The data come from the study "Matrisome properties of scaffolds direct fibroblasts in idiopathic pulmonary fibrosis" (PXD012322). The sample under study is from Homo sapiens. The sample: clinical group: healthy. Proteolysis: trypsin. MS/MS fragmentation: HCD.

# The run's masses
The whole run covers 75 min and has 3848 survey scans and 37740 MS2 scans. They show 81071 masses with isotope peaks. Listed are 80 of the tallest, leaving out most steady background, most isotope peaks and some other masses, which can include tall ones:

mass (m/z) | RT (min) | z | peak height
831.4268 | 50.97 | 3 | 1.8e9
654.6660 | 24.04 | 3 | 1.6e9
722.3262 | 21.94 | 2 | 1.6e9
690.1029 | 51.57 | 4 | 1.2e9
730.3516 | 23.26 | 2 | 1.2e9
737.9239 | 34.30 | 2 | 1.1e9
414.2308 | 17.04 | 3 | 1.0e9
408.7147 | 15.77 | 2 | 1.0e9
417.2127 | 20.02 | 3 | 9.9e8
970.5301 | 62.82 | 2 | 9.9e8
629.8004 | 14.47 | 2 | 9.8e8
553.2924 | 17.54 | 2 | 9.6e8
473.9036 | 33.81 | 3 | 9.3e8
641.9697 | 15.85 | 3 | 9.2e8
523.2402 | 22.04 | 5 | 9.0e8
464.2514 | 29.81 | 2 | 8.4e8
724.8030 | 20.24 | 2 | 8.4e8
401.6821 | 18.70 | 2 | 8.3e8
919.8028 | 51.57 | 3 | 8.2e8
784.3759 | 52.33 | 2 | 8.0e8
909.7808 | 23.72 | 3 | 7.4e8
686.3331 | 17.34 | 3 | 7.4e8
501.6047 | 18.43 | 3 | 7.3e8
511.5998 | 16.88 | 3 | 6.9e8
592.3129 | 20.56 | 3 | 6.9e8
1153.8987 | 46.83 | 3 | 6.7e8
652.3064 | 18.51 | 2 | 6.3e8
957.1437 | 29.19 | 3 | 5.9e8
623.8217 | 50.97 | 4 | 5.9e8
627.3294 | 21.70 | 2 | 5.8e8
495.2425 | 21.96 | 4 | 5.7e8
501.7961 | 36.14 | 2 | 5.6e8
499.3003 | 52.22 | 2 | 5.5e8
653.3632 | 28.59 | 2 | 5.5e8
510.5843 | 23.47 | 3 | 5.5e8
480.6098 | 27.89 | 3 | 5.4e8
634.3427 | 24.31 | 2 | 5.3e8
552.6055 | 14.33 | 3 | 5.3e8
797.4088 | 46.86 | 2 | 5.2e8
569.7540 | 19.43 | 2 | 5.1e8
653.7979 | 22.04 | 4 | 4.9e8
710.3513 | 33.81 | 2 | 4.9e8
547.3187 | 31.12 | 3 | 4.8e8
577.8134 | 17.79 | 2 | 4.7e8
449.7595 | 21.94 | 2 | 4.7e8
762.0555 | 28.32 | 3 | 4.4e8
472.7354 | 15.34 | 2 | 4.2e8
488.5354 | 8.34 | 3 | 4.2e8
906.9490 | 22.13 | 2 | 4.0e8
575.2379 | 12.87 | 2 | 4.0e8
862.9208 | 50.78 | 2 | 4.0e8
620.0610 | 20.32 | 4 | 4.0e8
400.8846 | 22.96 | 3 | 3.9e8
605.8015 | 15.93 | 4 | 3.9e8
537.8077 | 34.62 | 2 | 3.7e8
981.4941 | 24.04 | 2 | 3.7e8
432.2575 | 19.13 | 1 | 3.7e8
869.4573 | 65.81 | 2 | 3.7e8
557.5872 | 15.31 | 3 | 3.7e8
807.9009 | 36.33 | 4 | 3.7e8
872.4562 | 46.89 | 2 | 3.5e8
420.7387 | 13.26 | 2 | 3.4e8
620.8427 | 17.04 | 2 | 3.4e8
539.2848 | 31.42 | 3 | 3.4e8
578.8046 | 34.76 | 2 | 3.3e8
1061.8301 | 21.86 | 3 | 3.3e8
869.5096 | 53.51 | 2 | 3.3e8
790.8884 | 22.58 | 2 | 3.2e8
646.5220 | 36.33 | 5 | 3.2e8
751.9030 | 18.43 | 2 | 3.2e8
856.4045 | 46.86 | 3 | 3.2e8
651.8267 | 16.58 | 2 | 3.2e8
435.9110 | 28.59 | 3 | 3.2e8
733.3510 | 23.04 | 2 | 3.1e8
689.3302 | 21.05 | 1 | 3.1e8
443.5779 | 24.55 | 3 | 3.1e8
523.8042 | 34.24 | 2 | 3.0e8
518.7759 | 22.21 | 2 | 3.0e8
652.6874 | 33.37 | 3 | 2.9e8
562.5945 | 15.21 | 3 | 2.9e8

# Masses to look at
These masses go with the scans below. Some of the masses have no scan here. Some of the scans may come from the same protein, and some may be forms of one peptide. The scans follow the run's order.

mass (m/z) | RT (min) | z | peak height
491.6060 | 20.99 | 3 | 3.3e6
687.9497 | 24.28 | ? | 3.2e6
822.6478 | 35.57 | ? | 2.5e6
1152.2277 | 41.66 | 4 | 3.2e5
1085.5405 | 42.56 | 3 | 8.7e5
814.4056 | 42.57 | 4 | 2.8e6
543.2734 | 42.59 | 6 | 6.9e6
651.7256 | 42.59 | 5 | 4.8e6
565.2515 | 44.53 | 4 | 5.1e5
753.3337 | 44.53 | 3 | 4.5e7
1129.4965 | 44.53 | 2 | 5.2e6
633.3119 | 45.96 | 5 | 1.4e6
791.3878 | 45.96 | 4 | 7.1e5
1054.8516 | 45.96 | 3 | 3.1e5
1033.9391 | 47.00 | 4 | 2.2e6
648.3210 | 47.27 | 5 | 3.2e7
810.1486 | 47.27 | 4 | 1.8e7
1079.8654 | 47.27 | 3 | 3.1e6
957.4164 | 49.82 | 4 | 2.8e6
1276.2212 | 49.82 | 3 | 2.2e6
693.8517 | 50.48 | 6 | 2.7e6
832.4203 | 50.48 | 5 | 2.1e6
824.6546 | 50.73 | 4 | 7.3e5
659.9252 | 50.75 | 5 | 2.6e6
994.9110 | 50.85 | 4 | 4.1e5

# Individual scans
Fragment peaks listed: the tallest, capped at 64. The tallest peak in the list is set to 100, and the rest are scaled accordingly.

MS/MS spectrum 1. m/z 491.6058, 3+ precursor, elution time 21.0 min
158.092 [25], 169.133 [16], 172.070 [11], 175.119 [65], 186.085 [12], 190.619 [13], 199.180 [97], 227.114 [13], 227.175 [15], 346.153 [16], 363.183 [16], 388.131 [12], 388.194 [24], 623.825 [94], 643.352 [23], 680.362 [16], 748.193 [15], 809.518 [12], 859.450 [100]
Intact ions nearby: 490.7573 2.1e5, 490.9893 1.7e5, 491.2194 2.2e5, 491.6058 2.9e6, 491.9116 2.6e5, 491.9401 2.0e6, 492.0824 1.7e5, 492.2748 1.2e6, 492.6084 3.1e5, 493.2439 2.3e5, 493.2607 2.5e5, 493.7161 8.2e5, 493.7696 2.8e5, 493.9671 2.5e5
Identified fragments:
* 859.450 = y8
* 199.180 = a2
* 623.825 = y12²⁺
* 175.119 = y1
* 158.092 = y1-NH3
* 388.194 = int. SGSR
* 346.153 = y3-NH3
* 680.362 = y13²⁺
* 363.183 = y3
* 227.175 = b2
What it could be:
#1 LLSGSRPVTQAGMR (90%)
From: Isoform 1 of Complement decay-accelerating factor (CD55, P08174-2)

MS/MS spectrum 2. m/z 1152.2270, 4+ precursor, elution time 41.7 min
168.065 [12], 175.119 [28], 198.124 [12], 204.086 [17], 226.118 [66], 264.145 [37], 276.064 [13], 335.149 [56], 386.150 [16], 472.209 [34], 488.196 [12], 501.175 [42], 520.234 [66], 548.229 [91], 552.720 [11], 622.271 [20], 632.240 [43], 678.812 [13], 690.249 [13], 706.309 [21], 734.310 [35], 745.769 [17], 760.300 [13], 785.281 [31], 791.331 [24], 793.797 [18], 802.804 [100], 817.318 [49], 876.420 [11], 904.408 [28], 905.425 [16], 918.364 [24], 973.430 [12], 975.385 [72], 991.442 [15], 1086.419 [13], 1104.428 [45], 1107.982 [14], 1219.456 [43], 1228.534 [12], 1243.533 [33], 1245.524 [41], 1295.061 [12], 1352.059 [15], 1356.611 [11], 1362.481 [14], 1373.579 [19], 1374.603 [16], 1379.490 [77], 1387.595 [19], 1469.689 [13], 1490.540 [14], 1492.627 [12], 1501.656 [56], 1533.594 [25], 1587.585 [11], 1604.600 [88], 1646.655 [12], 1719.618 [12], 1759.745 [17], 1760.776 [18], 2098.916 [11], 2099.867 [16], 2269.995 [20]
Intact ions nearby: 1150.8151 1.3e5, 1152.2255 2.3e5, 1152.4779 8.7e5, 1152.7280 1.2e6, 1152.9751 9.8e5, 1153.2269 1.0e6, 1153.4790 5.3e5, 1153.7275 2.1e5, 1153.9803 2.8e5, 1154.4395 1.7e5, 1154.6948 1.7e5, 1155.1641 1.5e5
Identified fragments:
* 802.804 = y13²⁺
* 548.229 = b5
* 1604.600 = y13
* 1379.490 = y11
* 975.385 = y8
* 226.118 = int. PQ
* 520.234 = a5
* 1501.656 = b27²⁺
* 335.149 = y2
* 817.318 = y6
* 1104.428 = y9
* 632.240 = y4
* 1219.456 = y10
* 501.175 = int. DPQC[Carbamidomethyl]
* 1245.524 = b21²⁺
* 734.310 = b6
* 472.209 = y3
* 1243.533 = b11
* 904.408 = b8
* 175.119 = y1
* 918.364 = y7
* 791.331 = b7
* 706.309 = a6
* 622.271 = b11²⁺
* 1387.595 = b25²⁺
* 793.797 = y13-H2O²⁺
* 745.769 = y12-NH3²⁺
* 2099.867 = y19-NH3
* 386.150 = int. PQC[Carbamidomethyl]
* 991.442 = b9
* 1352.059 = b24²⁺
* 1490.540 = y12-NH3
* 1362.481 = y11-NH3
* 1107.982 = b19²⁺
* 678.812 = b12²⁺
* 1469.689 = b13
* 760.300 = y5
* 276.064 = int. C[Carbamidomethyl]D
* 690.249 = y11²⁺
* 1086.419 = y9-H2O
* 1719.618 = y14
* 1492.627 = b27-H2O²⁺
* 198.124 = int. PQ-CO
* 488.196 = y8²⁺
* 1295.061 = b22²⁺
* 973.430 = b9-H2O
* 1587.585 = y13-NH3
* 552.720 = y9²⁺
* 876.420 = a8
* 1356.611 = b12
What it could be:
#1 C[Pyro-carbamidomethyl]LPGHWGLSHDLLGC[Carbamidomethyl]RPC[Carbamidomethyl]DC[Carbamidomethyl]DVGGALDPQC[Carbamidomethyl]DEGTGQC[Carbamidomethyl]HC[Carbamidomethyl]R (70%)
From: Laminin subunit beta-2 (LAMB2, P55268), if the peptide is right

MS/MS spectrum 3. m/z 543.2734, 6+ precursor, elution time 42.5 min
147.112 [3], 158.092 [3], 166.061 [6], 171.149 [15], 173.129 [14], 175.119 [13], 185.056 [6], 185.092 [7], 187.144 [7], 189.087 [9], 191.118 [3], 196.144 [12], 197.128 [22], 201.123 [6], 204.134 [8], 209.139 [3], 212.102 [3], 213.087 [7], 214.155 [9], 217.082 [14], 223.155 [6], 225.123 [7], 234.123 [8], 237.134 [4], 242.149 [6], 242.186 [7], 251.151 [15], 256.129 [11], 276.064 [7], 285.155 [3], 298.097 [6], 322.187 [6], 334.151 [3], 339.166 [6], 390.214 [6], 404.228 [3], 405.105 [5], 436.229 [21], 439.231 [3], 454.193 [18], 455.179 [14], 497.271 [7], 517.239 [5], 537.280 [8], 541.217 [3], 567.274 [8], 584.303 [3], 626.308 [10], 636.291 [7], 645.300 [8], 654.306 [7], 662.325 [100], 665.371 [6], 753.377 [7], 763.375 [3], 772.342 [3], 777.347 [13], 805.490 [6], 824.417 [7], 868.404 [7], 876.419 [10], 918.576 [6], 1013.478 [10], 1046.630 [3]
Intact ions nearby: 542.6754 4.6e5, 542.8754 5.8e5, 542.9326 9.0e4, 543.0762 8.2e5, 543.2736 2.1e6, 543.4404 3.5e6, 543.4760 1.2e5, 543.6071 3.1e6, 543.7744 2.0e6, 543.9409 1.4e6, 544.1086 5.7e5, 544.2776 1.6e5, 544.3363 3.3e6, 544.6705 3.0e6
Identified fragments:
* 662.325 = y5
* 436.229 = y3
* 454.193 = b4-H2O
* 251.151 = int. LH
* 173.129 = int. SL-CO
* 455.179 = b4-NH3
* 217.082 = int. SE
* 175.119 = y1
* 777.347 = y6
* 876.419 = y7
* 1013.478 = y8
* 189.087 = int. SE-CO
* 214.155 = a2
* 567.274 = b5-H2O
* 645.300 = y5-NH3
* 213.087 = int. DP
* 824.417 = b8-NH3
* 185.092 = int. DP-CO
* 225.123 = b2-NH3
* 242.186 = int. LK
* 753.377 = b7-NH3
* 276.064 = int. C[Carbamidomethyl]D
* 242.149 = b2
* 201.123 = int. SL
* 298.097 = int. HC[Carbamidomethyl]
* 339.166 = b3-H2O
* 322.187 = y2
* 223.155 = int. LH-CO
* 517.239 = int. C[Carbamidomethyl]DKL
* 237.134 = int. HV
* 158.092 = y1-NH3
* 209.139 = int. HV-CO
* 541.217 = int. HC[Carbamidomethyl]DK
* 404.228 = int. KGAF
What it could be:
#1 QLDDLKGAFASLSELHC[Carbamidomethyl]DKLHVDPENFR (90%)
From: Hemoglobin fetal subunit beta (P02081, Bos taurus) (or a close relative), a common contaminant

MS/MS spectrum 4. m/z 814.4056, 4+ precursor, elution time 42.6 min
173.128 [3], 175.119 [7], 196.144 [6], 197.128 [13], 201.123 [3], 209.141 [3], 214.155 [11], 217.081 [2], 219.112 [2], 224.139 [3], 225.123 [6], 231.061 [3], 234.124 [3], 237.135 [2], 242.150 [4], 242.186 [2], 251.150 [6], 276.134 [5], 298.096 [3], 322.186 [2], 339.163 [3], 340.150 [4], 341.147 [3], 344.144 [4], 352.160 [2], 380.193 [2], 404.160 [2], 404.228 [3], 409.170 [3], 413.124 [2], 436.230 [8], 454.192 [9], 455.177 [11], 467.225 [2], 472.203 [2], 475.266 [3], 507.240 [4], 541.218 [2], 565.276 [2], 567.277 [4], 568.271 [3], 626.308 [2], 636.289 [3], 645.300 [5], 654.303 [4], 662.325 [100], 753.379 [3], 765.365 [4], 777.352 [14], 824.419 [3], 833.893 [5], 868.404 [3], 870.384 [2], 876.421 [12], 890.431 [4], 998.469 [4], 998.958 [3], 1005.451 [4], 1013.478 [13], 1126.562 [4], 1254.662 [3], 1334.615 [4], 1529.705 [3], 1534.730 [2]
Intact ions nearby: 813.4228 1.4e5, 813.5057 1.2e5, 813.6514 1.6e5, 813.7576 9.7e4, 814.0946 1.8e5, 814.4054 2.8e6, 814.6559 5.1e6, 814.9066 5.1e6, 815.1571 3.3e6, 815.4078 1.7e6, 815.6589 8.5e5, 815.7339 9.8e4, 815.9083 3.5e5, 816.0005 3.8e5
Same neutral mass as scan 3, at another charge and at about the same time. Shared peaks include scan 3's b2, y1, y2, y3, y5, y6, y7 and y8.
Identified fragments:
* 662.325 = y5
* 777.352 = y6
* 1013.478 = y8
* 876.421 = y7
* 455.177 = b4-NH3
* 214.155 = a2
* 454.192 = b4-H2O
* 436.230 = y3
* 175.119 = y1
* 225.123 = b2-NH3
* 251.150 = int. LH
* 276.134 = int. GAF
* 833.893 = y13²⁺
* 645.300 = y5-NH3
* 344.144 = int. LDD
* 998.469 = y16²⁺
* 1126.562 = y9
* 242.150 = b2
* 507.240 = y8²⁺
* 890.431 = y14²⁺
* 765.365 = y12²⁺
* 340.150 = b3-NH3
* 567.277 = b5-H2O
* 1254.662 = y10
* 201.123 = int. SL
* 224.139 = b2-H2O
* 298.096 = int. HC[Carbamidomethyl]
* 824.419 = b8-NH3
* 173.128 = int. SL-CO
* 231.061 = int. DD
* 753.379 = b7-NH3
* 341.147 = int. PEN
* 404.228 = int. KGAF
* 209.141 = int. HV-CO
* 1529.705 = y12
* 339.163 = b3-H2O
* 413.124 = int. HC[Carbamidomethyl]D
* 237.135 = int. HV
* 352.160 = int. HVD
* 219.112 = int. AF
* 472.203 = b4
* 242.186 = int. LK
* 565.276 = y4
* 541.218 = int. HC[Carbamidomethyl]DK
* 322.186 = y2
* 380.193 = int. ELH
* 467.225 = int. SELH
* 217.081 = int. SE
* 404.160 = int. C[Carbamidomethyl]DK
What it could be:
#1 QLDDLKGAFASLSELHC[Carbamidomethyl]DKLHVDPENFR (99%)
From: Hemoglobin fetal subunit beta (P02081, Bos taurus) (or a close relative), a common contaminant

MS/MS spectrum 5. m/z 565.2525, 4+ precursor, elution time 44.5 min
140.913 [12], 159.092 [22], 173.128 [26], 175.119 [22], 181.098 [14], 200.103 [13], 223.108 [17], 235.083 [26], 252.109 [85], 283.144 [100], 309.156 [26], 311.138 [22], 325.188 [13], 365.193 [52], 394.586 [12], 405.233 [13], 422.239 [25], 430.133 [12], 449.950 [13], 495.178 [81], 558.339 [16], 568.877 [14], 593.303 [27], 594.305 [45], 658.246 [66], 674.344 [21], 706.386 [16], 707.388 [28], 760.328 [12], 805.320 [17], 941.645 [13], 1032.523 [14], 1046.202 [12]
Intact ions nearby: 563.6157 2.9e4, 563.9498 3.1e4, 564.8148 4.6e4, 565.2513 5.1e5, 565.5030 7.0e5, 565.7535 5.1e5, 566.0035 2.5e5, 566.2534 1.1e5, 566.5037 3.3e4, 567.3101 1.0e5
Identified fragments:
* 283.144 = a2
* 495.178 = y3
* 658.246 = y4
* 175.119 = y1
* 311.138 = b2
* 159.092 = imm. W
* 805.320 = y5
* 760.328 = y10²⁺
What it could be:
#1 YFESVLDREWQFYC[Carbamidomethyl]C[Carbamidomethyl]R (90%)
From: Dermatopontin (DPT, Q07507)

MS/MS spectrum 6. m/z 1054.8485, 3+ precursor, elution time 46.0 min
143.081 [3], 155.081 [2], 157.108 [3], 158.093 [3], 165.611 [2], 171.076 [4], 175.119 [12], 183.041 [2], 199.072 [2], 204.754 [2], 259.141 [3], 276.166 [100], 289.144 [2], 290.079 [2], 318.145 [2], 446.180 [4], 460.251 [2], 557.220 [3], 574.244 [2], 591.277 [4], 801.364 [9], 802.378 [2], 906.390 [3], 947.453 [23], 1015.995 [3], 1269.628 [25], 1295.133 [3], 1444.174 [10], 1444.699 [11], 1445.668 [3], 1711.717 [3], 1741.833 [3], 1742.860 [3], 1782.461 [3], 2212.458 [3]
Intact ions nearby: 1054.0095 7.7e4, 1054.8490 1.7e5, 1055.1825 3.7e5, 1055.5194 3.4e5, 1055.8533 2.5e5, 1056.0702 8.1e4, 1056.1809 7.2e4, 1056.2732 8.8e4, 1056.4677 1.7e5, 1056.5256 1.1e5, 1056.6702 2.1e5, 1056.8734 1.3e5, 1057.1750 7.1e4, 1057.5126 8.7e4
Identified fragments:
* 276.166 = y2
* 1269.628 = y10
* 947.453 = b15²⁺
* 175.119 = y1
* 1444.174 = b23²⁺
* 801.364 = b6
* 446.180 = b3
* 591.277 = y5
* 157.108 = y1-H2O
* 1015.995 = b16²⁺
* 1295.133 = y21²⁺
* 906.390 = y7
* 1741.833 = y14
* 158.093 = y1-NH3
* 557.220 = b4-NH3
* 259.141 = y2-NH3
* 290.079 = int. C[Carbamidomethyl]E
* 318.145 = int. PGY
* 574.244 = b4
* 155.081 = int. PG
* 289.144 = a2
What it could be:
#1 RC[Carbamidomethyl]EQVQPGYFRPFLDHLIWEAEDTR (90%)
From: Laminin subunit beta-2 (LAMB2, P55268)

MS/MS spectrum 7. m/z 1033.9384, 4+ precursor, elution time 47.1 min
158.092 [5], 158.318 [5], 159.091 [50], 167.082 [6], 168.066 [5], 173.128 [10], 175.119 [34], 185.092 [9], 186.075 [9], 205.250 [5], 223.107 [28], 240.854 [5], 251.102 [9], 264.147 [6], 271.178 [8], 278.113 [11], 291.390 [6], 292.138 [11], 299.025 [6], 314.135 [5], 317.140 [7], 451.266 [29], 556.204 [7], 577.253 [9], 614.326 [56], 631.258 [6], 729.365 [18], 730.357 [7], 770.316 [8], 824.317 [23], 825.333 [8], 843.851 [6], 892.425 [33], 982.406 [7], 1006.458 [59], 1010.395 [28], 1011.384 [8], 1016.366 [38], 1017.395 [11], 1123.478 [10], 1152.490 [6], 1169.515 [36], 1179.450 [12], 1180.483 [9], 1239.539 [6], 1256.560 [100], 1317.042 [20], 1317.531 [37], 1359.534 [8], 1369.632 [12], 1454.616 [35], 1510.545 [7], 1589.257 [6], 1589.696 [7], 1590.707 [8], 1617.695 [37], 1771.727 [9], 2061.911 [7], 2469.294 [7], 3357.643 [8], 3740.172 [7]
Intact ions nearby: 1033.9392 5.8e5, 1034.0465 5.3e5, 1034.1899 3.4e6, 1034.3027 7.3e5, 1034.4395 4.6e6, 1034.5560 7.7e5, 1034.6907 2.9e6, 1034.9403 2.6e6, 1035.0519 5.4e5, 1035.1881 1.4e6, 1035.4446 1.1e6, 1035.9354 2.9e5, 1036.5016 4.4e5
Identified fragments:
* 1256.560 = y9
* 1006.458 = y7
* 614.326 = y4
* 159.091 = imm. W
* 1617.695 = b12
* 1169.515 = y8
* 1454.616 = b11
* 175.119 = y1
* 892.425 = y6
* 451.266 = y3
* 223.107 = int. YS-CO
* 1010.395 = b7
* 824.317 = b6
* 1317.042 = b21²⁺
* 729.365 = y5
* 1369.632 = y10
* 278.113 = int. YN
* 292.138 = int. PGH
* 1123.478 = b8
* 251.102 = int. YS
* 1771.727 = b14
* 577.253 = b4
* 271.178 = y2-NH3
* 1590.707 = a12+i
* 1589.696 = a12
* 556.204 = int. YNYD
* 317.140 = b2
* 982.406 = a7
* 1239.539 = y9-NH3
* 1152.490 = y8-NH3
* 158.092 = y1-NH3
What it could be:
#1 RC[Carbamidomethyl]PYSC[Carbamidomethyl]WLTTEYPGHYGEEMDMISYNYDYYIR (99%)
From: Dermatopontin (DPT, Q07507)

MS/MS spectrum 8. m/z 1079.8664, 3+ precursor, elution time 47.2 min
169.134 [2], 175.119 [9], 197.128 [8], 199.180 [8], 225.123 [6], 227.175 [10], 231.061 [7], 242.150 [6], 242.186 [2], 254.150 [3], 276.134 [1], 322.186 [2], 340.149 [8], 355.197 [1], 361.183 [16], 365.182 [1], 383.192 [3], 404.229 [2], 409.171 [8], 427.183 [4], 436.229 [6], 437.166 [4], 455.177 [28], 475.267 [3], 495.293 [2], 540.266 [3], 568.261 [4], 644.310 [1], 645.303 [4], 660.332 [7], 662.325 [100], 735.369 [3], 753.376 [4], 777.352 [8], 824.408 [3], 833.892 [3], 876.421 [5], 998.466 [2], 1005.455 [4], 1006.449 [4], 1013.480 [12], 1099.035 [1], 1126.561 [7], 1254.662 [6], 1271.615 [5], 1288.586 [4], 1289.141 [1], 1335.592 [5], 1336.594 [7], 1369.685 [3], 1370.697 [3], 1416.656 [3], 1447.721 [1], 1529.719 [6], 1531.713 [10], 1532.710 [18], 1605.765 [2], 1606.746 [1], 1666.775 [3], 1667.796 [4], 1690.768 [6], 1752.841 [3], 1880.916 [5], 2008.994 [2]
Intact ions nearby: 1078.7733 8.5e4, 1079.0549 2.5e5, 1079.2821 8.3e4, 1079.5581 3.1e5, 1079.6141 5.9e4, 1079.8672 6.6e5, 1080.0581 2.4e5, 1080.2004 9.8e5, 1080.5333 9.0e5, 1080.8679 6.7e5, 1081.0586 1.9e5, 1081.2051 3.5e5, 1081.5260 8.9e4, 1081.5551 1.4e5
Compared with scan 4, the neutral mass is about 17.02 Da lighter. The peaks in common include scan 4's y6, y7, y8, y9, y10, y12, y13²⁺ and y16²⁺. Shifted by that mass: scan 4's b4 to 455.177.
Identified fragments:
* 662.325 = y5
* 455.177 = b4
* 1013.480 = y8
* 175.119 = y1
* 777.352 = y6
* 340.149 = b3
* 197.128 = a2
* 1126.561 = y9
* 231.061 = int. DD
* 436.229 = y3
* 225.123 = b2
* 1254.662 = y10
* 1529.719 = y12
* 876.421 = y7
* 1271.615 = y22²⁺
* 437.166 = b4-H2O
* 753.376 = b7
* 427.183 = a4
* 645.303 = y5-NH3
* 568.261 = b5
* 1666.775 = y13
* 824.408 = b8
* 540.266 = a5
* 735.369 = b7-H2O
* 1370.697 = y11+i
* 1369.685 = y11
* 833.892 = y13²⁺
* 322.186 = y2
* 404.229 = int. KGAF
* 242.186 = int. LK
* 998.466 = y16²⁺
* 644.310 = y5-H2O
* 276.134 = int. GAF
What it could be:
#1 [Gln->pyro-Glu]-QLDDLKGAFASLSELHC[Carbamidomethyl]DKLHVDPENFR (99%)
From: Hemoglobin fetal subunit beta (P02081, Bos taurus) (or a close relative), a common contaminant

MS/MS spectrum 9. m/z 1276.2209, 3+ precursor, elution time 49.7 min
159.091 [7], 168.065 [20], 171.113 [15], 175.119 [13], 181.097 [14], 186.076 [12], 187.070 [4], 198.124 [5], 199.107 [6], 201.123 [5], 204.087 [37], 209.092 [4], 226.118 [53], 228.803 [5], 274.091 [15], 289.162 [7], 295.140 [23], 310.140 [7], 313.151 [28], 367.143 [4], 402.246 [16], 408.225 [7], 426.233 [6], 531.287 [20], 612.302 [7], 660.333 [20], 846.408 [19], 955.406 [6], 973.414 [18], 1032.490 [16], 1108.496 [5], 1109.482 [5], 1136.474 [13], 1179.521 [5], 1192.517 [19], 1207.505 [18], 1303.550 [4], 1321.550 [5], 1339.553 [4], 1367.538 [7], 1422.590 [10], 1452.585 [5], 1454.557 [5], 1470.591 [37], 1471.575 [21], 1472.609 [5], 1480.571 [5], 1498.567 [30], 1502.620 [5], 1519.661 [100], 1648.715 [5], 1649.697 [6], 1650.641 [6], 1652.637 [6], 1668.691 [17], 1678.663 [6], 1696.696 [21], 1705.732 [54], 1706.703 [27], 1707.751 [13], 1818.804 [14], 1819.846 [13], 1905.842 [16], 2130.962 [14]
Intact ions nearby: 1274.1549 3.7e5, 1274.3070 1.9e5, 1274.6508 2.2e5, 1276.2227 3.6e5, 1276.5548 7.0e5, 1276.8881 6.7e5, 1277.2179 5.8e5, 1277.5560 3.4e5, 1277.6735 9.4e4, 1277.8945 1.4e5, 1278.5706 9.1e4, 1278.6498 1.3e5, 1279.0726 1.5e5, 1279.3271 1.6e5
Identified fragments:
* 1519.661 = y11
* 1705.732 = y13
* 226.118 = int. PQ
* 1470.591 = a12
* 1498.567 = b12
* 313.151 = int. PQS
* 295.140 = int. PQS-H2O
* 1696.696 = b14
* 531.287 = y4
* 660.333 = y5
* 846.408 = y6
* 1192.517 = y8
* 973.414 = b8
* 1207.505 = b10
* 1668.691 = a14
* 1032.490 = y7
* 1905.842 = y15
* 402.246 = y3
* 171.113 = int. LG
* 1818.804 = y14
* 2130.962 = y17
* 181.097 = int. PT-H2O
* 175.119 = y1
* 1136.474 = b9
* 1422.590 = y10
* 1367.538 = b11
* 289.162 = y2
* 612.302 = int. PQSLGE
* 159.091 = imm. W
* 1678.663 = b14-H2O
* 955.406 = b8-H2O
* 199.107 = int. PT
* 426.233 = int. PQSL
* 1502.620 = y11-NH3
* 1321.550 = y9
* 1179.521 = a10
* 1648.715 = y12
* 1480.571 = b12-H2O
* 201.123 = int. SL
* 198.124 = int. PQ-CO
* 1339.553 = a11
* 1303.550 = y9-H2O
* 187.070 = b2
What it could be:
#1 EGSDRQWNYAC[Carbamidomethyl]MPTPQSLGEPTEC[Carbamidomethyl]WWEEINR (99%)
From: Dermatopontin (DPT, Q07507)

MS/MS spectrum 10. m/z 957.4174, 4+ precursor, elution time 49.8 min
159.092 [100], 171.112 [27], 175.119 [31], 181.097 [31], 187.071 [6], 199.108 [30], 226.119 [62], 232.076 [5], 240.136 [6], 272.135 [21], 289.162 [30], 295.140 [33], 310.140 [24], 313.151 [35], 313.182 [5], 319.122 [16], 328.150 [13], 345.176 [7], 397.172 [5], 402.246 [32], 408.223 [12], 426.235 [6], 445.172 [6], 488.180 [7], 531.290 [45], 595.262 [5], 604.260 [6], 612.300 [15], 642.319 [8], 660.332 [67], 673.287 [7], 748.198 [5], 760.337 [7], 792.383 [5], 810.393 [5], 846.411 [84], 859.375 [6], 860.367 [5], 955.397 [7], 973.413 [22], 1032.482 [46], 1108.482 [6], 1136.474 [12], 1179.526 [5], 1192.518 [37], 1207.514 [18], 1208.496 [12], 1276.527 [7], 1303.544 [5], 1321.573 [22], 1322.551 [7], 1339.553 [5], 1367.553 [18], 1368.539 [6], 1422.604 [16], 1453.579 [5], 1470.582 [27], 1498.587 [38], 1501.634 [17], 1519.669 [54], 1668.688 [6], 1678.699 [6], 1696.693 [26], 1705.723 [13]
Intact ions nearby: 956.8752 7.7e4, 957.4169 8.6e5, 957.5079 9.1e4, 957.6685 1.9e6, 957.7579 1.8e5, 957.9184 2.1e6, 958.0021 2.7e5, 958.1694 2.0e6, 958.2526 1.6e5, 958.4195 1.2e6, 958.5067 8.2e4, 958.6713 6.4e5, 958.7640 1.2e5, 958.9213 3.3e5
Same neutral mass as scan 9, at another charge and at about the same time. The peaks in common include that scan's y5, y6, y7, y8, y9, y10, y11 and y13.
Identified fragments:
* 159.092 = imm. W
* 846.411 = y6
* 660.332 = y5
* 226.119 = int. PQ
* 1519.669 = y11
* 1032.482 = y7
* 531.290 = y4
* 1498.587 = b12
* 1192.518 = y8
* 313.151 = int. PQS
* 295.140 = int. PQS-H2O
* 402.246 = y3
* 175.119 = y1
* 181.097 = int. PT-H2O
* 289.162 = y2
* 199.108 = int. PT
* 1470.582 = a12
* 171.112 = int. LG
* 1696.693 = b14
* 310.140 = int. EPT-H2O
* 1321.573 = y9
* 973.413 = b8
* 272.135 = y2-NH3
* 1207.514 = b10
* 1367.553 = b11
* 1501.634 = y11-H2O
* 1422.604 = y10
* 612.300 = int. PQSLGE
* 1705.723 = y13
* 328.150 = int. EPT
* 1136.474 = b9
* 642.319 = y5-H2O
* 955.397 = b8-H2O
* 488.180 = int. PTEC[Carbamidomethyl]
* 760.337 = y11²⁺
* 673.287 = b6
* 859.375 = b7
* 426.235 = int. PQSL
* 604.260 = b10²⁺
* 1108.482 = a9
* 187.071 = b2
* 1668.688 = a14
* 445.172 = int. WEE
* 1179.526 = a10
* 1303.544 = y9-H2O
* 1339.553 = a11
* 595.262 = b10-H2O²⁺
* 232.076 = int. AC[Carbamidomethyl]
What it could be:
#1 EGSDRQWNYAC[Carbamidomethyl]MPTPQSLGEPTEC[Carbamidomethyl]WWEEINR (99%)
From: Dermatopontin (DPT, Q07507)

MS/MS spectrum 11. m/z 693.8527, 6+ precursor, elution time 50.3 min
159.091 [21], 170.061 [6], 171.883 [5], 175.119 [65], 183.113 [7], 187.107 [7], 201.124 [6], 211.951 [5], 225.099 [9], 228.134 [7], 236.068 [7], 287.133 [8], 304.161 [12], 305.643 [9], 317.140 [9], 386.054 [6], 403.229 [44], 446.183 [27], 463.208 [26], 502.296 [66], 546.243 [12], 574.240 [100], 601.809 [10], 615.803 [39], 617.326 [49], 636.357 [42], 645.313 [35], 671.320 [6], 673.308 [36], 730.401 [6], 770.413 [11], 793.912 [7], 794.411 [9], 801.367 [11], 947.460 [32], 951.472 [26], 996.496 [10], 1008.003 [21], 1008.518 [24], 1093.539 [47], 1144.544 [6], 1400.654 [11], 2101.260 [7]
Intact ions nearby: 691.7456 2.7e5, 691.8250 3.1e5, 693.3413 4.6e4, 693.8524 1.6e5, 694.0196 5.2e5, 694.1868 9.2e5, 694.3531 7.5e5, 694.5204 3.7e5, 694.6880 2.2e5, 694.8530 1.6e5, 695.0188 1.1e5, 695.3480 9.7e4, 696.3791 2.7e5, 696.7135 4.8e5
Against scan 6, the neutral mass is about 995.55 Da heavier. Shared peaks include scan 6's b3, b4, b6, b15²⁺ and y1.
Identified fragments:
* 574.240 = b4
* 502.296 = y4
* 175.119 = y1
* 617.326 = y5
* 403.229 = y3
* 636.357 = y11²⁺
* 673.308 = b5
* 645.313 = a5
* 947.460 = b15²⁺
* 446.183 = b3
* 951.472 = y16²⁺
* 159.091 = imm. W
* 1008.003 = y17²⁺
* 546.243 = a4
* 304.161 = y2
* 801.367 = b6
* 794.411 = y14²⁺+i
* 317.140 = b2
* 287.133 = y2-NH3
* 793.912 = y14²⁺
* 228.134 = int. QV
* 730.401 = y6
What it could be:
#1 RC[Carbamidomethyl]EQVQPGYFRPFLDHLIWEAEDTRGQVLDVVER (90%)
From: Laminin subunit beta-2 (LAMB2, P55268)

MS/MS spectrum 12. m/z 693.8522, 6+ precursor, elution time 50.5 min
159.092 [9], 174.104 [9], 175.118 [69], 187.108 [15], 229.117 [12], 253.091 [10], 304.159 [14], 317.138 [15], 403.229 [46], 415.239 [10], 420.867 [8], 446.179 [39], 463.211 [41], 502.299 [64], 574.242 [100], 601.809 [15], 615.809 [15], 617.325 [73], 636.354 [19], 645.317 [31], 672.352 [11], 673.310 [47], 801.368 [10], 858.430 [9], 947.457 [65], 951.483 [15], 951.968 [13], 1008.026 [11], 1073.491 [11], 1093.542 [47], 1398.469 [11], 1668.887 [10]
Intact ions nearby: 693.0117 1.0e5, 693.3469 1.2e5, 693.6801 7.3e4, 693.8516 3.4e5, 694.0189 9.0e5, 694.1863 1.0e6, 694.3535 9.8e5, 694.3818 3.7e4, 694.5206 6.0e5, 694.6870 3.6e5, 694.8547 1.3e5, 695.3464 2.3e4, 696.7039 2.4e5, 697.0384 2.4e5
The same precursor as scan 11 and at about the same time. Shared peaks include scan 11's y1, y2, y3, y4, y5, y11²⁺, y16²⁺ and y17²⁺.
Identified fragments:
* 574.242 = b4
* 617.325 = y5
* 175.118 = y1
* 947.457 = b15²⁺
* 502.299 = y4
* 673.310 = b5
* 403.229 = y3
* 446.179 = b3
* 645.317 = a5
* 636.354 = y11²⁺
* 317.138 = b2
* 951.483 = y16²⁺
* 304.159 = y2
* 229.117 = int. LD
* 1008.026 = y17²⁺
* 672.352 = y17³⁺
* 801.368 = b6
* 415.239 = y7²⁺
* 253.091 = int. DH
* 159.092 = imm. W
* 858.430 = y15²⁺
What it could be:
#1 RC[Carbamidomethyl]EQVQPGYFRPFLDHLIWEAEDTRGQVLDVVER (90%)
From: Laminin subunit beta-2 (LAMB2, P55268)

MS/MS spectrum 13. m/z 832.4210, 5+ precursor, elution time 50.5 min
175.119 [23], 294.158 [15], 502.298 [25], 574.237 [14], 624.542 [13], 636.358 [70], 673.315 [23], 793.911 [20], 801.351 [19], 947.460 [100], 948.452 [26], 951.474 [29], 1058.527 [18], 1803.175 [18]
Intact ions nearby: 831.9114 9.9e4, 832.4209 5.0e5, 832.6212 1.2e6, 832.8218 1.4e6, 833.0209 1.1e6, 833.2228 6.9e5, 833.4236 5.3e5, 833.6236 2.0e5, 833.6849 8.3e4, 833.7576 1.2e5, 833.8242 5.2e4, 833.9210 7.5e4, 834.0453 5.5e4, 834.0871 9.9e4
Same neutral mass as scan 12, in a different charge state and at about the same time. The peaks in common include scan 12's b4, b5, b15²⁺, y1, y4, y11²⁺ and y16²⁺.
Identified fragments:
* 947.460 = b15²⁺
* 636.358 = y11²⁺
* 951.474 = y16²⁺
* 502.298 = y4
* 175.119 = y1
* 673.315 = b5
* 793.911 = y14²⁺
* 574.237 = b4
What it could be:
#1 RC[Carbamidomethyl]EQVQPGYFRPFLDHLIWEAEDTRGQVLDVVER (90%)
From: Laminin subunit beta-2 (LAMB2, P55268)

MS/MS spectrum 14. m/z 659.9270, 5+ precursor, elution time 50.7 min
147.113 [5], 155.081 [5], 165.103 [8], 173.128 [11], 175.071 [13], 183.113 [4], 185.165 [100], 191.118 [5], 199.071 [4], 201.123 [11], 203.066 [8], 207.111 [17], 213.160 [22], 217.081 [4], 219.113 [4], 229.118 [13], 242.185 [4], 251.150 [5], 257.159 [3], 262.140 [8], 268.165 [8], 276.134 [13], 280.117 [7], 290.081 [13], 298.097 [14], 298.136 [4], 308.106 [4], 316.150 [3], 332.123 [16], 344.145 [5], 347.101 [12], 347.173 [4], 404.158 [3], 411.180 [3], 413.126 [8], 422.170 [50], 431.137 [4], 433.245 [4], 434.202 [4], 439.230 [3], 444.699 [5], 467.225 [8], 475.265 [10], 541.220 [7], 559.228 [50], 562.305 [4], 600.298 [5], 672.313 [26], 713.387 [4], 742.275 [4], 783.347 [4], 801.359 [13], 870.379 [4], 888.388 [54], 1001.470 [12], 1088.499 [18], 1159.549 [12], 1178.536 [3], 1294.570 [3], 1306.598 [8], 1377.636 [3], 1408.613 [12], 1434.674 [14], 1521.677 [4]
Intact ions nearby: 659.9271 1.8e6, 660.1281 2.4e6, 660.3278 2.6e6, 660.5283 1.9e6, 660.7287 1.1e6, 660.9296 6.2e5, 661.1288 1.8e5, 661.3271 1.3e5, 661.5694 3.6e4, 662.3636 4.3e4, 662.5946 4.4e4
Identified fragments:
* 185.165 = a2
* 888.388 = y7
* 422.170 = y3
* 559.228 = y4
* 672.313 = y5
* 213.160 = b2
* 1088.499 = y9
* 298.097 = int. HC[Carbamidomethyl]
* 1434.674 = y13
* 276.134 = int. GAF
* 290.081 = int. C[Carbamidomethyl]E
* 801.359 = y6
* 229.118 = int. LD
* 175.071 = int. DS-CO
* 347.101 = int. C[Carbamidomethyl]EG
* 1159.549 = y10
* 1001.470 = y8
* 173.128 = int. SL-CO
* 201.123 = int. SL
* 467.225 = int. SELH
* 203.066 = int. DS
* 262.140 = y2
* 413.126 = int. HC[Carbamidomethyl]D
* 1306.598 = y11
* 280.117 = y4²⁺
* 541.220 = y4-H2O
* 147.113 = y1
* 191.118 = int. AF-CO
* 251.150 = int. LH
* 444.699 = y7²⁺
* 344.145 = int. LDD
* 219.113 = int. AF
* 870.379 = y7-H2O
* 217.081 = int. SE
* 308.106 = int. FC[Carbamidomethyl]
* 183.113 = int. SL-H2O
* 783.347 = y6-H2O
* 199.071 = int. SE-H2O
* 347.173 = int. GAFA
* 242.185 = int. LK
* 411.180 = int. LHC[Carbamidomethyl]
* 316.150 = int. LDS
* 404.158 = y3-H2O
* 257.159 = int. KQ
* 1377.636 = y12
What it could be:
#1 VLDSFC[Carbamidomethyl]EGLKQLDDLKGAFASLSELHC[Carbamidomethyl]DK (99%)
From: Hemoglobin fetal subunit beta (P02081, Bos taurus) (or a close relative), a common contaminant

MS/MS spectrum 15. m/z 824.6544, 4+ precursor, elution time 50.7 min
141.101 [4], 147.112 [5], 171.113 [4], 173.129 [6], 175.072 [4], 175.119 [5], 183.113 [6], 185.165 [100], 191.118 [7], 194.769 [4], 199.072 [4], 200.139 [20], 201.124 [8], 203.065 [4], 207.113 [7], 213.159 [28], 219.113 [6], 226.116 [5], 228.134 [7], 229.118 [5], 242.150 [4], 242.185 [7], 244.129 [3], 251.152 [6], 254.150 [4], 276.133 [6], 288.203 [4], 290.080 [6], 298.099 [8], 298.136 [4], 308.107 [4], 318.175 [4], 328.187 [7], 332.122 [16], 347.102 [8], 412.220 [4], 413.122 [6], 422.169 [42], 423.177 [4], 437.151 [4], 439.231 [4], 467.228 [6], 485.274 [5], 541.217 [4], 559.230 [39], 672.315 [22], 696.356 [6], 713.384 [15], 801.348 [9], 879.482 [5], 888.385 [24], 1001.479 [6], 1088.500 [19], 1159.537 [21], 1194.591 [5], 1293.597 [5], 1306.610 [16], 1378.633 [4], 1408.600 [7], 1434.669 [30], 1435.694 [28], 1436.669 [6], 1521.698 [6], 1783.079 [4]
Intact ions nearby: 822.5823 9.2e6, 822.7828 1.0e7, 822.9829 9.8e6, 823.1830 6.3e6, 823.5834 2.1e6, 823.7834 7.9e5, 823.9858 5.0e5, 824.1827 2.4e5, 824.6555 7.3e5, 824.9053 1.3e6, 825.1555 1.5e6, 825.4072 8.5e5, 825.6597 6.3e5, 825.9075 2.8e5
Same neutral mass as scan 14, in a different charge state and at about the same time. Shared peaks include that scan's y5, y6, y7, y8, y9, y10, y11 and y13.
Identified fragments:
* 185.165 = a2
* 422.169 = y3
* 559.230 = y4
* 1434.669 = y13
* 213.159 = b2
* 888.385 = y7
* 672.315 = y5
* 1159.537 = y10
* 1088.500 = y9
* 1306.610 = y11
* 801.348 = y6
* 347.102 = int. C[Carbamidomethyl]EG
* 201.124 = int. SL
* 242.185 = int. LK
* 191.118 = int. AF-CO
* 328.187 = b3
* 183.113 = int. SL-H2O
* 413.122 = int. HC[Carbamidomethyl]D
* 1001.479 = y8
* 173.129 = int. SL-CO
* 251.152 = int. LH
* 276.133 = int. GAF
* 290.080 = int. C[Carbamidomethyl]E
* 219.113 = int. AF
* 1194.591 = y21²⁺
* 147.112 = y1
* 485.274 = int. KQLD
* 229.118 = int. LD
* 541.217 = y4-H2O
* 308.107 = int. FC[Carbamidomethyl]
* 203.065 = int. DS
* 171.113 = int. GL
* 242.150 = int. QL
* 175.072 = int. DS-CO
* 437.151 = int. FC[Carbamidomethyl]E
* 244.129 = y2-H2O
What it could be:
#1 VLDSFC[Carbamidomethyl]EGLKQLDDLKGAFASLSELHC[Carbamidomethyl]DK (99%)
From: Hemoglobin fetal subunit beta (P02081, Bos taurus) (or a close relative), a common contaminant

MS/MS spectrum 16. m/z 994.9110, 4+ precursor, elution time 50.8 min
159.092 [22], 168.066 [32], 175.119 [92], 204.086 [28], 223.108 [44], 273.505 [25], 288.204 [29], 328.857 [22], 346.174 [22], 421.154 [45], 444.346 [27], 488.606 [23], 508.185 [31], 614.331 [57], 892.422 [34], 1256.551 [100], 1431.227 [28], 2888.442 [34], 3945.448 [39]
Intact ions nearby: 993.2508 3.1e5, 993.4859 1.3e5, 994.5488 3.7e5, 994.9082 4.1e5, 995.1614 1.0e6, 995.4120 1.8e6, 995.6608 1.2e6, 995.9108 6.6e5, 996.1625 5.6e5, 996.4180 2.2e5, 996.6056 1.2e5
Against scan 7, this peptide measures about 156.11 Da lighter. Shared peaks include that scan's y1, y4, y6 and y9. Shifted by that mass: that scan's b4 to 421.154 (b3 here).
Identified fragments:
* 1256.551 = y9
* 175.119 = y1
* 614.331 = y4
* 421.154 = b3
* 892.422 = y6
* 508.185 = b4
* 288.204 = y2
* 159.092 = imm. W
What it could be:
#1 C[Carbamidomethyl]PYSC[Carbamidomethyl]WLTTEYPGHYGEEMDMISYNYDYYIR (60%)
From: Dermatopontin (DPT, Q07507), if the peptide is right

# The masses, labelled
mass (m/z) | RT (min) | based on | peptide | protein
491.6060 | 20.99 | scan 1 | LLSGSRPVTQAGMR | CD55
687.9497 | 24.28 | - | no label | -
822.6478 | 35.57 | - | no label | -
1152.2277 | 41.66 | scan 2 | C[Pyro-carbamidomethyl]LPGHWGLSHDLLGC[Carbamidomethyl]RPC[Carbamidomethyl]DC[Carbamidomethyl]DVGGALDPQC[Carbamidomethyl]DEGTGQC[Carbamidomethyl]HC[Carbamidomethyl]R (uncertain) | LAMB2, if the peptide is right
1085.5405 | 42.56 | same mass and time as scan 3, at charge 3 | QLDDLKGAFASLSELHC[Carbamidomethyl]DKLHVDPENFR | Hemoglobin fetal subunit beta (P02081) of Bos taurus (or a close relative), a contaminant
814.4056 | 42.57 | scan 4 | QLDDLKGAFASLSELHC[Carbamidomethyl]DKLHVDPENFR | Hemoglobin fetal subunit beta (P02081) of Bos taurus (or a close relative), a contaminant
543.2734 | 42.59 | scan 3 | QLDDLKGAFASLSELHC[Carbamidomethyl]DKLHVDPENFR | Hemoglobin fetal subunit beta (P02081) of Bos taurus (or a close relative), a contaminant
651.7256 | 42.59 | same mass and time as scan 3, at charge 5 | QLDDLKGAFASLSELHC[Carbamidomethyl]DKLHVDPENFR | Hemoglobin fetal subunit beta (P02081) of Bos taurus (or a close relative), a contaminant
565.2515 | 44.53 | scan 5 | YFESVLDREWQFYC[Carbamidomethyl]C[Carbamidomethyl]R | DPT
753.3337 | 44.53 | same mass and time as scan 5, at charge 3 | YFESVLDREWQFYC[Carbamidomethyl]C[Carbamidomethyl]R | DPT
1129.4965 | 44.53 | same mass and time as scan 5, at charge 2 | YFESVLDREWQFYC[Carbamidomethyl]C[Carbamidomethyl]R | DPT
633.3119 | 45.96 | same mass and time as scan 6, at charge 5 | RC[Carbamidomethyl]EQVQPGYFRPFLDHLIWEAEDTR | LAMB2
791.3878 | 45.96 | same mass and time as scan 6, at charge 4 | RC[Carbamidomethyl]EQVQPGYFRPFLDHLIWEAEDTR | LAMB2
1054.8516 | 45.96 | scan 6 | RC[Carbamidomethyl]EQVQPGYFRPFLDHLIWEAEDTR | LAMB2
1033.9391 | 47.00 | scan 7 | RC[Carbamidomethyl]PYSC[Carbamidomethyl]WLTTEYPGHYGEEMDMISYNYDYYIR | DPT
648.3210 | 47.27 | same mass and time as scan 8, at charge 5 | [Gln->pyro-Glu]-QLDDLKGAFASLSELHC[Carbamidomethyl]DKLHVDPENFR | Hemoglobin fetal subunit beta (P02081) of Bos taurus (or a close relative), a contaminant
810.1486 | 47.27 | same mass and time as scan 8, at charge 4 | [Gln->pyro-Glu]-QLDDLKGAFASLSELHC[Carbamidomethyl]DKLHVDPENFR | Hemoglobin fetal subunit beta (P02081) of Bos taurus (or a close relative), a contaminant
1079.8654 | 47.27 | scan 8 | [Gln->pyro-Glu]-QLDDLKGAFASLSELHC[Carbamidomethyl]DKLHVDPENFR | Hemoglobin fetal subunit beta (P02081) of Bos taurus (or a close relative), a contaminant
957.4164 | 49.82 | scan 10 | EGSDRQWNYAC[Carbamidomethyl]MPTPQSLGEPTEC[Carbamidomethyl]WWEEINR | DPT
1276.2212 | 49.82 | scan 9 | EGSDRQWNYAC[Carbamidomethyl]MPTPQSLGEPTEC[Carbamidomethyl]WWEEINR | DPT
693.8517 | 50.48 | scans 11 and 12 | RC[Carbamidomethyl]EQVQPGYFRPFLDHLIWEAEDTRGQVLDVVER | LAMB2
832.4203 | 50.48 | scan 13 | RC[Carbamidomethyl]EQVQPGYFRPFLDHLIWEAEDTRGQVLDVVER | LAMB2
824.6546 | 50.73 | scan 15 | VLDSFC[Carbamidomethyl]EGLKQLDDLKGAFASLSELHC[Carbamidomethyl]DK | Hemoglobin fetal subunit beta (P02081) of Bos taurus (or a close relative), a contaminant
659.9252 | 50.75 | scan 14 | VLDSFC[Carbamidomethyl]EGLKQLDDLKGAFASLSELHC[Carbamidomethyl]DK | Hemoglobin fetal subunit beta (P02081) of Bos taurus (or a close relative), a contaminant
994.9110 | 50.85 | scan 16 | C[Carbamidomethyl]PYSC[Carbamidomethyl]WLTTEYPGHYGEEMDMISYNYDYYIR (uncertain) | DPT, if the peptide is right

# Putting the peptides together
- Scans 3, 4, 8, 14 and 15: 2 peptides of Hemoglobin fetal subunit beta (P02081, Bos taurus), a common contaminant. These scans cover residues 66-103 of its 145 residues.
- Scans 5, 7, 9 and 10: 3 peptides of Dermatopontin (DPT, Q07507). These scans cover residues 67-97, 119-134 and 138-169 of its 201 residues. Scan 16 may belong here too.
- Scans 6, 11, 12 and 13: 2 peptides of Laminin subunit beta-2 (LAMB2, P55268). These scans cover residues 551-584 of its 1798 residues. Scan 2 may belong here too.